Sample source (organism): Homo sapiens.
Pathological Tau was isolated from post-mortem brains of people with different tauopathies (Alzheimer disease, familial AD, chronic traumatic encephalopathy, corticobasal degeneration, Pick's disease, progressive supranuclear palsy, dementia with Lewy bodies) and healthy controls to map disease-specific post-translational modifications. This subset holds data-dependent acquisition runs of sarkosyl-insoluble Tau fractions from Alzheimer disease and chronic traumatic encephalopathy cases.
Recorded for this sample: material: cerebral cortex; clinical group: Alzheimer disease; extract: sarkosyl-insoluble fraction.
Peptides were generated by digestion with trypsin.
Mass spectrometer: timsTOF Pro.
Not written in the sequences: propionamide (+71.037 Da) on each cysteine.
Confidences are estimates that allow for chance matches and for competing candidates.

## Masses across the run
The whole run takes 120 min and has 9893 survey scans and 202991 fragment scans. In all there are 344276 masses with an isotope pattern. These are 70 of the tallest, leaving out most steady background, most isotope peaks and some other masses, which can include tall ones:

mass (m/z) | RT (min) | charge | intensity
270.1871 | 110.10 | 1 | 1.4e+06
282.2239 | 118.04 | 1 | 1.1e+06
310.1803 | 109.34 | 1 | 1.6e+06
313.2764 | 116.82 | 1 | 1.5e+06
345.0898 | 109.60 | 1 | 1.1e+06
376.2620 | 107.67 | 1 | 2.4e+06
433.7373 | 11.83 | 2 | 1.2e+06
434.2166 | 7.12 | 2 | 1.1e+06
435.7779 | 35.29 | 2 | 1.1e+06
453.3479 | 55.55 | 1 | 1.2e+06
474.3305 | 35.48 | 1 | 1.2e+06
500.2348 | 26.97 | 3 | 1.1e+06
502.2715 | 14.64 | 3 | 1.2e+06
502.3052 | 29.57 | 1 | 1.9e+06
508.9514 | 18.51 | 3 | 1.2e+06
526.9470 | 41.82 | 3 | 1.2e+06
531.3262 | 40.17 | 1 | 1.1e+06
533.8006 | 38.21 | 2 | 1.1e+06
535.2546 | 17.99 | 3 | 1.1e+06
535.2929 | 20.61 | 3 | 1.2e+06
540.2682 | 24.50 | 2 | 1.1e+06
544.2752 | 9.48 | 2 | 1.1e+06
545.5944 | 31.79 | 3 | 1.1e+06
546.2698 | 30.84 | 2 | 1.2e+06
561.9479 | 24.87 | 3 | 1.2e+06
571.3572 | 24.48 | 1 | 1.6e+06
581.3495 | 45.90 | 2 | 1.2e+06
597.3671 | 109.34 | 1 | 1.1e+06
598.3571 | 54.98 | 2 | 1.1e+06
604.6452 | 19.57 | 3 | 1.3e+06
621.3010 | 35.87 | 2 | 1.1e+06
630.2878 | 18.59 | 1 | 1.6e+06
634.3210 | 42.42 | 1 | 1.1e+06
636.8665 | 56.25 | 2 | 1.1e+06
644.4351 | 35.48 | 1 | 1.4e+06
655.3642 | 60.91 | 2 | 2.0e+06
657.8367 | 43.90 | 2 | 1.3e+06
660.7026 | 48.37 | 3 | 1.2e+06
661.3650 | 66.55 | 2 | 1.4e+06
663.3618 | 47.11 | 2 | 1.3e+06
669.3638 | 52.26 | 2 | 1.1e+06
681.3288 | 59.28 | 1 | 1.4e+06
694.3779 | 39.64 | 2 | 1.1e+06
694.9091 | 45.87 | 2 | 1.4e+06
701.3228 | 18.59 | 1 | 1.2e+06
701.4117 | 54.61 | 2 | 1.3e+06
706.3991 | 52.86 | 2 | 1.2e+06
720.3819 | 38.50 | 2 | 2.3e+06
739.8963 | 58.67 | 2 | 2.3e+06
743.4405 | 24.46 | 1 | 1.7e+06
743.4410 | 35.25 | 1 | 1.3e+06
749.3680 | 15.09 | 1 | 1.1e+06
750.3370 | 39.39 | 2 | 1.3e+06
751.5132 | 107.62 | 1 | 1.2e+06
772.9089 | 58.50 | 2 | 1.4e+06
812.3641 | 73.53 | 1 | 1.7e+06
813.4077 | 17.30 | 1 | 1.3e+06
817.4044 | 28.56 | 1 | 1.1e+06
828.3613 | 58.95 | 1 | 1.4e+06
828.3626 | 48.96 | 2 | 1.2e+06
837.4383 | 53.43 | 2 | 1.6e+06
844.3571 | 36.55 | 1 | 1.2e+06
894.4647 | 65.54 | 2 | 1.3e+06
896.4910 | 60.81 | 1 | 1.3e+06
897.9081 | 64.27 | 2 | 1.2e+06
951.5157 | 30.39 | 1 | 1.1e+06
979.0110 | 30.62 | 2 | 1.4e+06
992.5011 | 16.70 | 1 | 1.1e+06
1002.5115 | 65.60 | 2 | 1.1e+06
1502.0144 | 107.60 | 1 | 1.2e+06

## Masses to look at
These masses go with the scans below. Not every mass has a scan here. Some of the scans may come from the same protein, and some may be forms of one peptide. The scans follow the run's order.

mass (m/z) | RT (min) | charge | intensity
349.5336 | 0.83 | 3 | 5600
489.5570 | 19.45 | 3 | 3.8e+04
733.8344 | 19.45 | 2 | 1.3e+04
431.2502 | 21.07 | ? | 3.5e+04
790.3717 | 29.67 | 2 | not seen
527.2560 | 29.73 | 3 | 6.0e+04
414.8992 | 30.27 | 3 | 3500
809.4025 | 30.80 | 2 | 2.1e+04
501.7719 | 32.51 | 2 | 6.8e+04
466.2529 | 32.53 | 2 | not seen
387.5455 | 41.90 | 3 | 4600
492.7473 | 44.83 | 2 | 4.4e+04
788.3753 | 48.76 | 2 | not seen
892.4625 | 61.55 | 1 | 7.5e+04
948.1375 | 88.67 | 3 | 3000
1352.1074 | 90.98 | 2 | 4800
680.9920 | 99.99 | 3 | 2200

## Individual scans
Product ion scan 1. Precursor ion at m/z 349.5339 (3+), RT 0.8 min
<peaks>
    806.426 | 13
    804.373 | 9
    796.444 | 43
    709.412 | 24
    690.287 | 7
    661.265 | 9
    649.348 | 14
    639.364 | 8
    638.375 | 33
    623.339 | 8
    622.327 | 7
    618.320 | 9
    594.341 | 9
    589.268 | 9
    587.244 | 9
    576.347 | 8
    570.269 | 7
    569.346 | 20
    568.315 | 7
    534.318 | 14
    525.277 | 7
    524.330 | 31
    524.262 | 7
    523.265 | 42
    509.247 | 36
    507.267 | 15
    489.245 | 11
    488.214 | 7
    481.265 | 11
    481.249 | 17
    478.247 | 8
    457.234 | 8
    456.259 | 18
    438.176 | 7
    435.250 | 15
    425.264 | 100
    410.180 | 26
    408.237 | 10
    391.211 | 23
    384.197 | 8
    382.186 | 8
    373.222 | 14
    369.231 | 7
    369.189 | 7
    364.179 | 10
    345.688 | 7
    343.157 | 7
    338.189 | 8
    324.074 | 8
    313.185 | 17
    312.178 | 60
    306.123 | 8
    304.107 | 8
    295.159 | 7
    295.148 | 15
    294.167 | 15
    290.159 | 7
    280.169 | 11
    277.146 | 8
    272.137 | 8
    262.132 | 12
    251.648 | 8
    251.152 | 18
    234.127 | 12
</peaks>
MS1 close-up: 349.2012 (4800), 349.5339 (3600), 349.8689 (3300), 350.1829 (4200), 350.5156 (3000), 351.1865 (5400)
Fragment matches: 312.178 y2 +HR, 425.264 y3 +L, 524.330 y4 +V, 638.375 y5 +N, 709.412 y6 +A, 796.444 y7 +S, 251.152 b2 +IH, 338.189 b3 +S, 523.265 b5 +AN, 262.132 b5++, 622.327 b6 +V, 294.167 y2-H2O, 295.148 y2-NH3, 408.237 y3-NH3, 391.211 b4-H2O, 594.341 a6, 410.180 int HSAN
Candidate sequences:
  IHSANVLHR | 0.99

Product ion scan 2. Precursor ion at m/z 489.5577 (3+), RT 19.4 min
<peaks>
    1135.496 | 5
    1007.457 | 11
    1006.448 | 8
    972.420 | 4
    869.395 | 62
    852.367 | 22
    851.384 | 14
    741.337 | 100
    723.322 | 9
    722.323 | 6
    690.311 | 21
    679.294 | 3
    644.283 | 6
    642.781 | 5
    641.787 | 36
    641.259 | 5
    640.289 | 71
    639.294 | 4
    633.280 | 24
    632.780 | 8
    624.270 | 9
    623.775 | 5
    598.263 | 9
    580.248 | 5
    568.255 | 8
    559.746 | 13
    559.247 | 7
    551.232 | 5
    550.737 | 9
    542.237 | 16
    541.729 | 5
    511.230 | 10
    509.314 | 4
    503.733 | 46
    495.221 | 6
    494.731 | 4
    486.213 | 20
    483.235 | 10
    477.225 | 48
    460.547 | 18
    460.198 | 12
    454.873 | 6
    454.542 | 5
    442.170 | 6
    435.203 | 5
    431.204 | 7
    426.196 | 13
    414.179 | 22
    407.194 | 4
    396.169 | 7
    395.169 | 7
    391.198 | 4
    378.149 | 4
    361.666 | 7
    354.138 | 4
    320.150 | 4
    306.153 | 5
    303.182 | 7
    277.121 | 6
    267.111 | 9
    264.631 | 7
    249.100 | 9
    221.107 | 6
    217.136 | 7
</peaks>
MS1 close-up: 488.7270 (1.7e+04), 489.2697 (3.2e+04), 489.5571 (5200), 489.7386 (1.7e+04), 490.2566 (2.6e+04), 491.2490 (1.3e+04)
Fragment matches: 303.182 y2 +QR, 477.225 y3 +C, 640.289 y4 +Y, 741.337 y5 +T, 869.395 y6 +Q, 435.203 y6++, 1006.448 y7 +H, 503.733 y7++, 1135.496 y8 +E, 568.255 y8++, 641.787 y9++ +F, 690.311 y10++ +P, 460.547 y10+++, 598.263 b5, 460.198 y3-NH3, 723.322 y5-H2O, 851.384 y6-H2O, 852.367 y6-NH3, 426.196 y6-H2O++, 494.731 y7-H2O++, 495.221 y7-NH3++, 559.247 y8-H2O++, 559.746 y8-NH3++, 632.780 y9-H2O++, 633.280 y9-NH3++, 580.248 b5-H2O, 972.420 b8-H2O, 249.100 int EH-H2O, 267.111 int EH, 277.121 int FE, 395.169 int EHQ, 396.169 int FEH-H2O, 414.179 int FEH, 511.230 int PFEH, 542.237 int FEHQ, 639.294 int PFEHQ
Candidate sequences:
  SPFEHQTYCQR | 0.99

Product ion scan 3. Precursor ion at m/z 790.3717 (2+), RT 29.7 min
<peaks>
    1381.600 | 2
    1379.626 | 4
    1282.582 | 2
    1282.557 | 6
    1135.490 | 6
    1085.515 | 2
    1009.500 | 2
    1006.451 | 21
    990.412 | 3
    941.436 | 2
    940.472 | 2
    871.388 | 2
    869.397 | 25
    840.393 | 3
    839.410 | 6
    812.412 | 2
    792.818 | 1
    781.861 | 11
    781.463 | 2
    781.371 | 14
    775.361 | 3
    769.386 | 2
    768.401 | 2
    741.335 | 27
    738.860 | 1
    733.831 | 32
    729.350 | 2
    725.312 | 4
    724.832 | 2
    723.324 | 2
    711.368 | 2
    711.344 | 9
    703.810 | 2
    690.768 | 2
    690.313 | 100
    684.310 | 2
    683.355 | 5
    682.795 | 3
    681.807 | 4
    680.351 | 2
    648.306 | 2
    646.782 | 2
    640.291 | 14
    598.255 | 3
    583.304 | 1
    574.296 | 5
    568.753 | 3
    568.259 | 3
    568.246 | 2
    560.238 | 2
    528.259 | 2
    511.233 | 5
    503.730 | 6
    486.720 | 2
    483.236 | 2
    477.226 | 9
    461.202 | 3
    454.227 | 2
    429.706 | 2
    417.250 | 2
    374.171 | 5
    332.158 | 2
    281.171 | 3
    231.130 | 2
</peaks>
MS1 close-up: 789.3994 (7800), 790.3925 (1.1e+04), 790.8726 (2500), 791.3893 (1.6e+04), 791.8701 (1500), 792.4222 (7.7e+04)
Relative to scan 2, the neutral mass is about 113.08 Da heavier. Shared peaks include that scan's y4, y5, y6, y7, y7++, y8, y8++ and y10++. Moved by the same mass: that scan's b5 to 711.344 (b6 here).
Fragment matches: 477.226 y3 +CQR, 640.291 y4 +Y, 741.335 y5 +T, 869.397 y6 +Q, 1006.451 y7 +H, 503.730 y7++, 1135.490 y8 +E, 568.246 y8++, 1282.557 y9 +F, 1379.626 y10 +P, 690.313 y10++, 733.831 y11++ +S, 574.296 b5, 711.344 b6 +H, 839.410 b7 +Q, 723.324 y5-H2O, 681.807 y10-NH3++, 724.832 y11-H2O++, 725.312 y11-NH3++, 1085.515 b9-H2O, 683.355 a6, 781.371 p-H2O++, 781.861 p-NH3++, 332.158 int SPF, 374.171 int PFE, 461.202 int SPFE, 511.233 int PFEH, 568.753 y8++ isotope
Candidate sequences:
  ISPFEHQTYCQR | 0.99

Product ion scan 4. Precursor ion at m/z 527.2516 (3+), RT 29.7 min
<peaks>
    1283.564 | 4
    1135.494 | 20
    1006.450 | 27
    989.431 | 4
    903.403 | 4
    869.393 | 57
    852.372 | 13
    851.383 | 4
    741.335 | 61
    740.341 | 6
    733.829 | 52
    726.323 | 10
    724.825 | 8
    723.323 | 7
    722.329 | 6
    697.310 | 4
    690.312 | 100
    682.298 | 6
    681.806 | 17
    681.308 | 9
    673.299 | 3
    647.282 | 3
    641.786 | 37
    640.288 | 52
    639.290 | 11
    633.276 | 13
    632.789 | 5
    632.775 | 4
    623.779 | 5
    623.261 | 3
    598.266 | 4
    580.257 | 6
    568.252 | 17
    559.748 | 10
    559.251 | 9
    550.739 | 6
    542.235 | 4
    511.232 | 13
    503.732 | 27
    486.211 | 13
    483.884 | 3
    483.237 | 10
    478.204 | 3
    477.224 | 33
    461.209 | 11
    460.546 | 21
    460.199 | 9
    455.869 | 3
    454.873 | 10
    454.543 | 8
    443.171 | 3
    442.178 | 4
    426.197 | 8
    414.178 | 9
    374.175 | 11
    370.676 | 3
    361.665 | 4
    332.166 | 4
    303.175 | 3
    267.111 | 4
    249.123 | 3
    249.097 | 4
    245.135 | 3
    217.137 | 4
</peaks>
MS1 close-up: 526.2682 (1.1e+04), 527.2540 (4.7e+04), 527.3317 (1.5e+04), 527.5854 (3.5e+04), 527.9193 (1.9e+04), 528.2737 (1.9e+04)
The same neutral mass as scan 3, at another charge and at about the same time. Shared peaks include scan 3's y5, y6, y7, y7++, y8, y8++, y10++ and y11++.
Fragment matches: 303.175 y2 +QR, 477.224 y3 +C, 640.288 y4 +Y, 741.335 y5 +T, 869.393 y6 +Q, 1006.450 y7 +H, 503.732 y7++, 1135.494 y8 +E, 568.252 y8++, 641.786 y9++ +F, 690.312 y10++ +P, 460.546 y10+++, 733.829 y11++ +S, 639.290 b10++, 460.199 y3-NH3, 623.261 y4-NH3, 723.323 y5-H2O, 851.383 y6-H2O, 852.372 y6-NH3, 426.197 y6-H2O++, 989.431 y7-NH3, 559.251 y8-H2O++, 632.775 y9-H2O++, 633.276 y9-NH3++, 681.308 y10-H2O++, 681.806 y10-NH3++, 724.825 y11-H2O++, 249.097 int EH-H2O, 267.111 int EH, 414.178 int FEH, 511.232 int PFEH, 542.235 int FEHQ, 740.341 int PFEHQT, 559.748 y8-H2O++ isotope
Candidate sequences:
  ISPFEHQTYCQR | 0.99

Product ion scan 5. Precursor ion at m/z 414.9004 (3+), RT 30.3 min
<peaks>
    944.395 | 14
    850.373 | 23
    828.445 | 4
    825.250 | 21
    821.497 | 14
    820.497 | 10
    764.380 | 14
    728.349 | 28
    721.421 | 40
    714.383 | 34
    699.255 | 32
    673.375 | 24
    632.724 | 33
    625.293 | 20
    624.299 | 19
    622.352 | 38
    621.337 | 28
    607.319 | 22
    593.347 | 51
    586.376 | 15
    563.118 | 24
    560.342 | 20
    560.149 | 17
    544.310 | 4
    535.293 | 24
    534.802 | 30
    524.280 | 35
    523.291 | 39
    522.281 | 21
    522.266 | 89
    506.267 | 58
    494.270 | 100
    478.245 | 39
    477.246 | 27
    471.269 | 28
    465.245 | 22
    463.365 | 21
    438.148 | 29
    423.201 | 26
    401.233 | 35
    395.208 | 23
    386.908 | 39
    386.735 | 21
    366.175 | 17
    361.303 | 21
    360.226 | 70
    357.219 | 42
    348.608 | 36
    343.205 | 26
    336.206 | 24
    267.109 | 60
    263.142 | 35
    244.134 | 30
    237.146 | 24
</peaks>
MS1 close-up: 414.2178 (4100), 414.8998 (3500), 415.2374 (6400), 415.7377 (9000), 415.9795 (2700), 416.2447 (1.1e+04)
Fragment matches: 360.226 y3 +VNK, 523.291 y4 +Y, 622.352 y5 +V, 721.421 y6 +V, 820.497 y7 +V, 593.347 y10++ +VEH, 423.201 b4, 522.266 b5 +V, 621.337 b6 +V, 244.134 y2-NH3, 343.205 y3-NH3, 506.267 y4-NH3, 534.802 y9-H2O++, 535.293 y9-NH3++, 395.208 a4, 336.206 int HVV, 465.245 int VEHV
Candidate sequences:
  GVEHVVVYVNK | 0.99

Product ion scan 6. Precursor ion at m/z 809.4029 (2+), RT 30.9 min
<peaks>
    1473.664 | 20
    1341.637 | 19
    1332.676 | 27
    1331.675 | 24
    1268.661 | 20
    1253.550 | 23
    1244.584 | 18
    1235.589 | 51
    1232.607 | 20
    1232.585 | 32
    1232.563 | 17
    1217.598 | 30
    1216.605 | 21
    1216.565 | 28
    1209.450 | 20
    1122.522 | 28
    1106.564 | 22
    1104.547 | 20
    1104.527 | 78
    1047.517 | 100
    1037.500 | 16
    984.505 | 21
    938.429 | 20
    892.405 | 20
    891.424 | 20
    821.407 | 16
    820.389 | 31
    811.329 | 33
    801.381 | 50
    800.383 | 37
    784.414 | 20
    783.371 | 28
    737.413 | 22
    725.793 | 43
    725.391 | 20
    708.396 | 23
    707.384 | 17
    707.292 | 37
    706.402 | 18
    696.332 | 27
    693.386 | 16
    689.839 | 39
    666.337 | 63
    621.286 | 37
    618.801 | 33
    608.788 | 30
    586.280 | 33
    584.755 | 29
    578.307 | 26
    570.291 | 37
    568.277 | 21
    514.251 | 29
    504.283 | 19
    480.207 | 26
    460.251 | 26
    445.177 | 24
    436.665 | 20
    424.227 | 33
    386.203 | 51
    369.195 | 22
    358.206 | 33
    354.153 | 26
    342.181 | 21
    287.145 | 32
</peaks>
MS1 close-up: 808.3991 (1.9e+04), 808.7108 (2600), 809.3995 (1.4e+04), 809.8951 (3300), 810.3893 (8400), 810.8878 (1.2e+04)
Fragment matches: 578.307 y5, 706.402 y6 +K, 821.407 y7 +D, 1047.517 y9 +PE, 1104.527 y10 +G, 1232.585 y11 +Q, 1331.675 y12 +V, 666.337 y12++, 386.203 b4, 570.291 b11++, 1122.522 b11-NH3, 1235.589 b12-H2O, 618.801 b12-NH3++, 800.383 p-H2O++, 1332.676 y12 isotope
Candidate sequences:
  TGQVQGPEDKVNSMK | 0.99

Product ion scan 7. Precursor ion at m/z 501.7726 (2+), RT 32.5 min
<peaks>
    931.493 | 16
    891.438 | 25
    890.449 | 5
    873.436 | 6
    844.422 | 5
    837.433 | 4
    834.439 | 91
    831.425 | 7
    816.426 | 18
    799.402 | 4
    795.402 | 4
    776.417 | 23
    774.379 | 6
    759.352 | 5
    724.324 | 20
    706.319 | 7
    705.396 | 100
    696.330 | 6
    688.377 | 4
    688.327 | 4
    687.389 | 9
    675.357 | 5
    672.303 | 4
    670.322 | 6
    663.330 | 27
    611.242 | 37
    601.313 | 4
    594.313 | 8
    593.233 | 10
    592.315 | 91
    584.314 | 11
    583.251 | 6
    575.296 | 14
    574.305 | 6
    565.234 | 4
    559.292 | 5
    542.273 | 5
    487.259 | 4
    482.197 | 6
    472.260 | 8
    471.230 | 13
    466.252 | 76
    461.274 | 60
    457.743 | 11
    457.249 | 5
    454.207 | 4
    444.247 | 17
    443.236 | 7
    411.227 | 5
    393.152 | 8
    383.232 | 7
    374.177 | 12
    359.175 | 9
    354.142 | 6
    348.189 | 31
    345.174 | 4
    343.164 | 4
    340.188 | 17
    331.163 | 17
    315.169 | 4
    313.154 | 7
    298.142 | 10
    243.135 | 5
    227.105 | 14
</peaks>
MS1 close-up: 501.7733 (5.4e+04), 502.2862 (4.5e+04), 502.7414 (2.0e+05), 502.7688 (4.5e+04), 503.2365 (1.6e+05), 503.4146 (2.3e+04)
Fragment matches: 348.189 y3 +NSK, 461.274 y4 +L, 592.315 y5 +M, 705.396 y6 +I, 834.439 y7 +E, 931.493 y8 +P, 466.252 y8++, 298.142 b3 +APE, 411.227 b4 +I, 542.273 b5 +M, 331.163 y3-NH3, 444.247 y4-NH3, 574.305 y5-H2O, 575.296 y5-NH3, 687.389 y6-H2O, 688.377 y6-NH3, 816.426 y7-H2O, 457.249 y8-H2O++, 457.743 y8-NH3++, 383.232 a4, 227.105 int PE, 243.135 int EI, 315.169 int LNS, 340.188 int PEI, 359.175 int MLN, 374.177 int EIM, 471.230 int PEIM, 472.260 int IMLN, 487.259 int EIML, 584.314 int PEIML
Candidate sequences:
  APEIMLNSK | 0.99

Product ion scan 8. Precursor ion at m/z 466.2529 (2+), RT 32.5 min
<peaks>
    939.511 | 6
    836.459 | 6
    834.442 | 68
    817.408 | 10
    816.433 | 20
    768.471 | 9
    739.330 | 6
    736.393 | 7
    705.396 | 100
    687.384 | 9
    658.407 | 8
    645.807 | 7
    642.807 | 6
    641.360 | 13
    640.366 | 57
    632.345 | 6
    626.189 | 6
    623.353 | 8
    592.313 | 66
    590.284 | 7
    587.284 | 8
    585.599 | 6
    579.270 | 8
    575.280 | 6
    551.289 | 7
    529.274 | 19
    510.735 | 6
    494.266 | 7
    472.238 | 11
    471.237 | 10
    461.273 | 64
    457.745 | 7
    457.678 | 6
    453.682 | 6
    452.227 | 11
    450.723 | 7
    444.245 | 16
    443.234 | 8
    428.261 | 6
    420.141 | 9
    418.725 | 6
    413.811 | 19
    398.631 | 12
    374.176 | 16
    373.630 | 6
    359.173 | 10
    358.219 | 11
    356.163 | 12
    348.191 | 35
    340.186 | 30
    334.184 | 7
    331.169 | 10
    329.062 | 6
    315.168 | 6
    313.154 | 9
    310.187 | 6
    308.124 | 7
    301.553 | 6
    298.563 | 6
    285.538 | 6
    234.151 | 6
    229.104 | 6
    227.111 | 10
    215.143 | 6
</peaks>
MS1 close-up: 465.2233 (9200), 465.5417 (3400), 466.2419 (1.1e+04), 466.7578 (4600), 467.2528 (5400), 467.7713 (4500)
Against scan 7, the neutral mass is about 71.04 Da lighter. Recurring here: that scan's y3, y4, y5, y6 and y7. Shifted by that mass: that scan's b4 to 340.186 (b3 here), b5 to 471.237 (b4 here).
Fragment matches: 348.191 y3 +NSK, 461.273 y4 +L, 592.313 y5 +M, 705.396 y6 +I, 834.442 y7 +E, 340.186 b3 +PEI, 471.237 b4 +M, 444.245 y4-NH3, 575.280 y5-NH3, 687.384 y6-H2O, 816.433 y7-H2O, 817.408 y7-NH3, 443.234 a4, 457.745 p-NH3++, 315.168 int LNS, 356.163 int EIM-H2O, 358.219 int IML, 359.173 int MLN, 374.176 int EIM
Candidate sequences:
  PEIMLNSK | 0.99

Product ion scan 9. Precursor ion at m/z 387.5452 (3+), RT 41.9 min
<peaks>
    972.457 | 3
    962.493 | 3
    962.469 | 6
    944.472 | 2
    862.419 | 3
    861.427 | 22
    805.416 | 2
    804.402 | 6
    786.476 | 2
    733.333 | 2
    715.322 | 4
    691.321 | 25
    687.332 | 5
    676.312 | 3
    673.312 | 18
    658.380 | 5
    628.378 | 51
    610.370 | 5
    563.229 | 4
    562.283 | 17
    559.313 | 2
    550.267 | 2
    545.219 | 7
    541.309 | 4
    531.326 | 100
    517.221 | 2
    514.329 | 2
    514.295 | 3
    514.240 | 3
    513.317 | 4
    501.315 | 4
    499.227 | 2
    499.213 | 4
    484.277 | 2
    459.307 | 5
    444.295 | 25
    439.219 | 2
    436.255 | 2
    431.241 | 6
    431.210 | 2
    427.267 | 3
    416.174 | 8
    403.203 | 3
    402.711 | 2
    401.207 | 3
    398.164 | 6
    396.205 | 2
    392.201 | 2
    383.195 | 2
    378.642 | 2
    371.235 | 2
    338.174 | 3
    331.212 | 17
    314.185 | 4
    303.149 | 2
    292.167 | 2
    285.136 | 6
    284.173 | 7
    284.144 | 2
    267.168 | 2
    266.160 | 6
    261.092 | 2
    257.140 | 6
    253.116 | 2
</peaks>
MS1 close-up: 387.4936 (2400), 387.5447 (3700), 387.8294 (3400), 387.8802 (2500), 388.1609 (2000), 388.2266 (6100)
Fragment matches: 284.173 y2 +HK, 431.241 y3 +F, 562.283 y4 +M, 691.321 y5 +E, 804.402 y6 +I, 402.711 y6++, 861.427 y7 +G, 431.210 y7++, 962.469 y8 +T, 266.160 y2-H2O, 673.312 y5-H2O, 944.472 y8-H2O, 416.174 int MFH, 545.219 int EMFH
Candidate sequences:
  VVTGIEMFHK | 0.99

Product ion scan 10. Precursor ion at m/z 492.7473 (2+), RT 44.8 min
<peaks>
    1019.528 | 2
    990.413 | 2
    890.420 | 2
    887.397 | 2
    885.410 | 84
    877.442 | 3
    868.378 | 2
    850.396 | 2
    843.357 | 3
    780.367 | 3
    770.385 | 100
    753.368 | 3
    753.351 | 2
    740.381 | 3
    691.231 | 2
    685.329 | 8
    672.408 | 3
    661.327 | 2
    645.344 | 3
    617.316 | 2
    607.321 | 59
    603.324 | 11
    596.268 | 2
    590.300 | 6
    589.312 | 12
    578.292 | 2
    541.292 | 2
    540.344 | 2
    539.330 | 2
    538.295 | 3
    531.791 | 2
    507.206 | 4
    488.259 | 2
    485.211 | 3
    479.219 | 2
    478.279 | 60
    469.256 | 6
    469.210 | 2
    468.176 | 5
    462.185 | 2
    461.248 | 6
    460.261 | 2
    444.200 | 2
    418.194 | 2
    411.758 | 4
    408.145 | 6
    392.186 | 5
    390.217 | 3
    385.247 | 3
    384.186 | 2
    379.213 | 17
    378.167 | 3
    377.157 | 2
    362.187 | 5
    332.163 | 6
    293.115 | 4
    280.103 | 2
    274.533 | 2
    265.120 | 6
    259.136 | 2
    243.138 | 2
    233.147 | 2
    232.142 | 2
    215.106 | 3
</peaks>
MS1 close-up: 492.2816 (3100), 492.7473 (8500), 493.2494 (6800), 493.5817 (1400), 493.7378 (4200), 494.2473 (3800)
Fragment matches: 232.142 y2 +GR, 379.213 y3 +F, 478.279 y4 +V, 607.321 y5 +E, 770.385 y6 +Y, 885.410 y7 +D, 215.106 b2 +VD, 378.167 b3 +Y, 507.206 b4 +E, 753.351 b6 +VF, 362.187 y3-NH3, 461.248 y4-NH3, 589.312 y5-H2O, 590.300 y5-NH3, 868.378 y7-NH3, 265.120 int YE-CO, 293.115 int YE, 392.186 int YEV
Candidate sequences:
  VDYEVFGR | 0.99

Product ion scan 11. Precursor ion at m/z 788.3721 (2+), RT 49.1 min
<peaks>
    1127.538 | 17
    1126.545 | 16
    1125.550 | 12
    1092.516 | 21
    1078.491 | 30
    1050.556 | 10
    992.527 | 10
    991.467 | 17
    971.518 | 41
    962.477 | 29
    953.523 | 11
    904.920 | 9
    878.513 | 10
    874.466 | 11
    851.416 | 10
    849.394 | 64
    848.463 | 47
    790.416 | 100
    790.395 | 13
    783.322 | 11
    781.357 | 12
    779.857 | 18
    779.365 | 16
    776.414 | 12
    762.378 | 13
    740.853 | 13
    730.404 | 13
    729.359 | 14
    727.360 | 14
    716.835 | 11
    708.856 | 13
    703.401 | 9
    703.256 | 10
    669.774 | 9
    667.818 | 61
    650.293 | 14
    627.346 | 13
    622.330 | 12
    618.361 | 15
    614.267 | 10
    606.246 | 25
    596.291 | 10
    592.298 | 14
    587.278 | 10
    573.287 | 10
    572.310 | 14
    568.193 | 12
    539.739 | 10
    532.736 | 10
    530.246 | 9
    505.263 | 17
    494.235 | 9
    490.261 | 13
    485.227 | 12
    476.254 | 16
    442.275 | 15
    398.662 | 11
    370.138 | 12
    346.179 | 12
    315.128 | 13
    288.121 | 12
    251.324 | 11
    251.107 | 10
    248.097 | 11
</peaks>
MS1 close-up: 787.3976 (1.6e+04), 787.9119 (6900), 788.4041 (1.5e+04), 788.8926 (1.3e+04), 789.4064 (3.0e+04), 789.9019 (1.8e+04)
Fragment matches: 505.263 y5, 849.394 y9, 962.477 y10 +I, 1125.550 y11 +Y, 614.267 b4, 727.360 b5 +I, 779.365 p-H2O++, 779.857 p-NH3++, 1126.545 y11 isotope
Candidate sequences:
  LCYYIGATDDAATK | 0.90

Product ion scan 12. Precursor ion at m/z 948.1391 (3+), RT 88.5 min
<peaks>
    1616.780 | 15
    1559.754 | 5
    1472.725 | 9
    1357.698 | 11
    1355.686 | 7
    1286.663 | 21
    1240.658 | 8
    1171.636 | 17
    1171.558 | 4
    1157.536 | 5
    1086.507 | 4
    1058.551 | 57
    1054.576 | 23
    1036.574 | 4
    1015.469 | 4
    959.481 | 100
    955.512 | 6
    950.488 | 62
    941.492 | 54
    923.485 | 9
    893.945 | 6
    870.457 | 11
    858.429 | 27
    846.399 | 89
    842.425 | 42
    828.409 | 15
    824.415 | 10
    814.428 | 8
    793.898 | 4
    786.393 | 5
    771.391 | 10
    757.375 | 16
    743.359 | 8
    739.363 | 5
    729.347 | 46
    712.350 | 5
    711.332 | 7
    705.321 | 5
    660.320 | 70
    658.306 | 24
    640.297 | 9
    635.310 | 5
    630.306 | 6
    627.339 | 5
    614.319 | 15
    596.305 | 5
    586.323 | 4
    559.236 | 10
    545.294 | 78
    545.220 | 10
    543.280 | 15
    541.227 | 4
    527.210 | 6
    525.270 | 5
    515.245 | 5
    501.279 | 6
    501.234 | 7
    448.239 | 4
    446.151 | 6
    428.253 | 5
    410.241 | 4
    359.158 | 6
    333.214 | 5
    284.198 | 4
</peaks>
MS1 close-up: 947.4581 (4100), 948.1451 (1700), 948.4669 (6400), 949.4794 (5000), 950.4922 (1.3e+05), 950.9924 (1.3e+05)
Fragment matches: 501.279 y4, 786.393 y7 +GPM, 1015.469 y9 +ND, 1086.507 y10 +A, 1157.536 y11 +A, 1355.686 y13 +VV, 705.321 b7, 614.319 y5-H2O, 712.350 y6-NH3
Candidate sequences:
  NM[Oxidation]ITGTAPLDGCILVVAANDGPMPQTR | 0.90

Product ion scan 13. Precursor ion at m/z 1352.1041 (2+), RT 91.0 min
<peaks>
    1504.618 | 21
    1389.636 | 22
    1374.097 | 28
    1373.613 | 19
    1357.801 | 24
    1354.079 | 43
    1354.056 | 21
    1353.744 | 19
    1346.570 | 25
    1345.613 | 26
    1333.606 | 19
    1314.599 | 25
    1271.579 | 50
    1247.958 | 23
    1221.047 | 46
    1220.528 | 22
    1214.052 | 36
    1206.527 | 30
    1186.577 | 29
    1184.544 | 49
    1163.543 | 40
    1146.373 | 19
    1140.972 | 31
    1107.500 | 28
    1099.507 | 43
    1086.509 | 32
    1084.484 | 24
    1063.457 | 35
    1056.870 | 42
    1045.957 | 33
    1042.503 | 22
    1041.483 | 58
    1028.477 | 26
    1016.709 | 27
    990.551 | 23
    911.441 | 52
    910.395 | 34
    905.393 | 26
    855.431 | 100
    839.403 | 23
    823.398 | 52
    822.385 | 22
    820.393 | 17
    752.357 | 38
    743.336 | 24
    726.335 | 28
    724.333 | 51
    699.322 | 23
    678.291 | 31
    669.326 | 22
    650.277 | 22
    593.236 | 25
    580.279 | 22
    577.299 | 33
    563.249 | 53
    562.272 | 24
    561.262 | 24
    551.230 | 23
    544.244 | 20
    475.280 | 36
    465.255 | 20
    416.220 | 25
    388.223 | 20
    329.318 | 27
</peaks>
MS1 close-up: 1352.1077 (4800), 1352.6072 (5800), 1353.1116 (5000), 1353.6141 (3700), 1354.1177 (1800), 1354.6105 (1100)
Fragment matches: 752.357 y6, 823.398 y7 +A, 1084.484 y9 +CS, 1314.599 y11 +MV, 855.431 b7, 1041.483 b9 +GE, 1389.636 b13, 561.262 b5-H2O, 724.333 b6-H2O
Candidate sequences:
  YTNLSYIGEGAYGMVCSAYDNVNK | 0.90

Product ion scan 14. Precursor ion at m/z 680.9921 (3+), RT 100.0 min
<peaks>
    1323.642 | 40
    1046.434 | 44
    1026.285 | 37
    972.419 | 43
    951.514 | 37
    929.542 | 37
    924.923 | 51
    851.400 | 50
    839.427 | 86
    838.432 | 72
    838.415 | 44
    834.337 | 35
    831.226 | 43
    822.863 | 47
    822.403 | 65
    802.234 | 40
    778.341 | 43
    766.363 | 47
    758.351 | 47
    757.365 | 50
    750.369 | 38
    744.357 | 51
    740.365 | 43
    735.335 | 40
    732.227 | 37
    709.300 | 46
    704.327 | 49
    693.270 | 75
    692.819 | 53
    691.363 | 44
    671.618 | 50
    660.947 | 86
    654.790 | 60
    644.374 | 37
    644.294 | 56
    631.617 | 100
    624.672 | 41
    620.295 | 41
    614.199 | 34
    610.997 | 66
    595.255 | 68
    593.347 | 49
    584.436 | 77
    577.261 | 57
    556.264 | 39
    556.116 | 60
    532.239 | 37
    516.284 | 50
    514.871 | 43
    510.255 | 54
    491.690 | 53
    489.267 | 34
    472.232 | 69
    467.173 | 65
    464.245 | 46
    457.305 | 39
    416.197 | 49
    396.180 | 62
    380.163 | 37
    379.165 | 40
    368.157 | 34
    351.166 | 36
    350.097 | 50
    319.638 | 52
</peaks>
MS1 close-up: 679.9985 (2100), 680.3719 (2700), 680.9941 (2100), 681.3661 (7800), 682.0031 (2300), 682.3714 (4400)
Fragment matches: none made
Candidate sequences: none found

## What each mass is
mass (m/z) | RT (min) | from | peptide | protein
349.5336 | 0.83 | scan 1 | IHSANVLHR | MAPK1 (or a close relative)
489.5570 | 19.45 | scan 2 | SPFEHQTYCQR | MAPK1 (or a close relative)
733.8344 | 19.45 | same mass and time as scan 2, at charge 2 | SPFEHQTYCQR | MAPK1 (or a close relative)
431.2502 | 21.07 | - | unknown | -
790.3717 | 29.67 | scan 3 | ISPFEHQTYCQR | MAPK1 (or a close relative)
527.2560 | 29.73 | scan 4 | ISPFEHQTYCQR | MAPK1 (or a close relative)
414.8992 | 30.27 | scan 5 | GVEHVVVYVNK | TUFM
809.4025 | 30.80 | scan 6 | TGQVQGPEDKVNSMK | ACYP2
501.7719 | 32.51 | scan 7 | APEIMLNSK | MAPK1 (or a close relative)
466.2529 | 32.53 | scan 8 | PEIMLNSK | MAPK1 (or a close relative)
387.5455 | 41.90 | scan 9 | VVTGIEMFHK | TUFM
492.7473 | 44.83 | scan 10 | VDYEVFGR | ACYP2
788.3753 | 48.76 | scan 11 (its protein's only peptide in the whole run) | LCYYIGATDDAATK | MANF (rests on one peptide)
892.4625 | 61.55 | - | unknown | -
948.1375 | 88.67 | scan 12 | NM[Oxidation]ITGTAPLDGCILVVAANDGPMPQTR | TUFM
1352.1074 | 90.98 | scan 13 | YTNLSYIGEGAYGMVCSAYDNVNK | MAPK1
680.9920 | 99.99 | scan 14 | unknown | -

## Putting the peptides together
- Scans 1, 2, 3, 4, 7, 8 and 13: 6 peptides of Mitogen-activated protein kinase 1 (MAPK1, P28482). These scans cover residues 25-48, 56-67, 140-148 and 195-203 of its 360 residues. 5 of the peptides could also come from a close relative.
- Scans 5, 9 and 12: 3 peptides of Elongation factor Tu, mitochondrial (TUFM, P49411). These scans cover residues 139-165, 175-185 and 305-314 of its 455 residues.
- Scans 6 and 10: 2 peptides of Acylphosphatase-2 (ACYP2, P14621). These scans cover residues 10-17 and 49-63 of its 99 residues.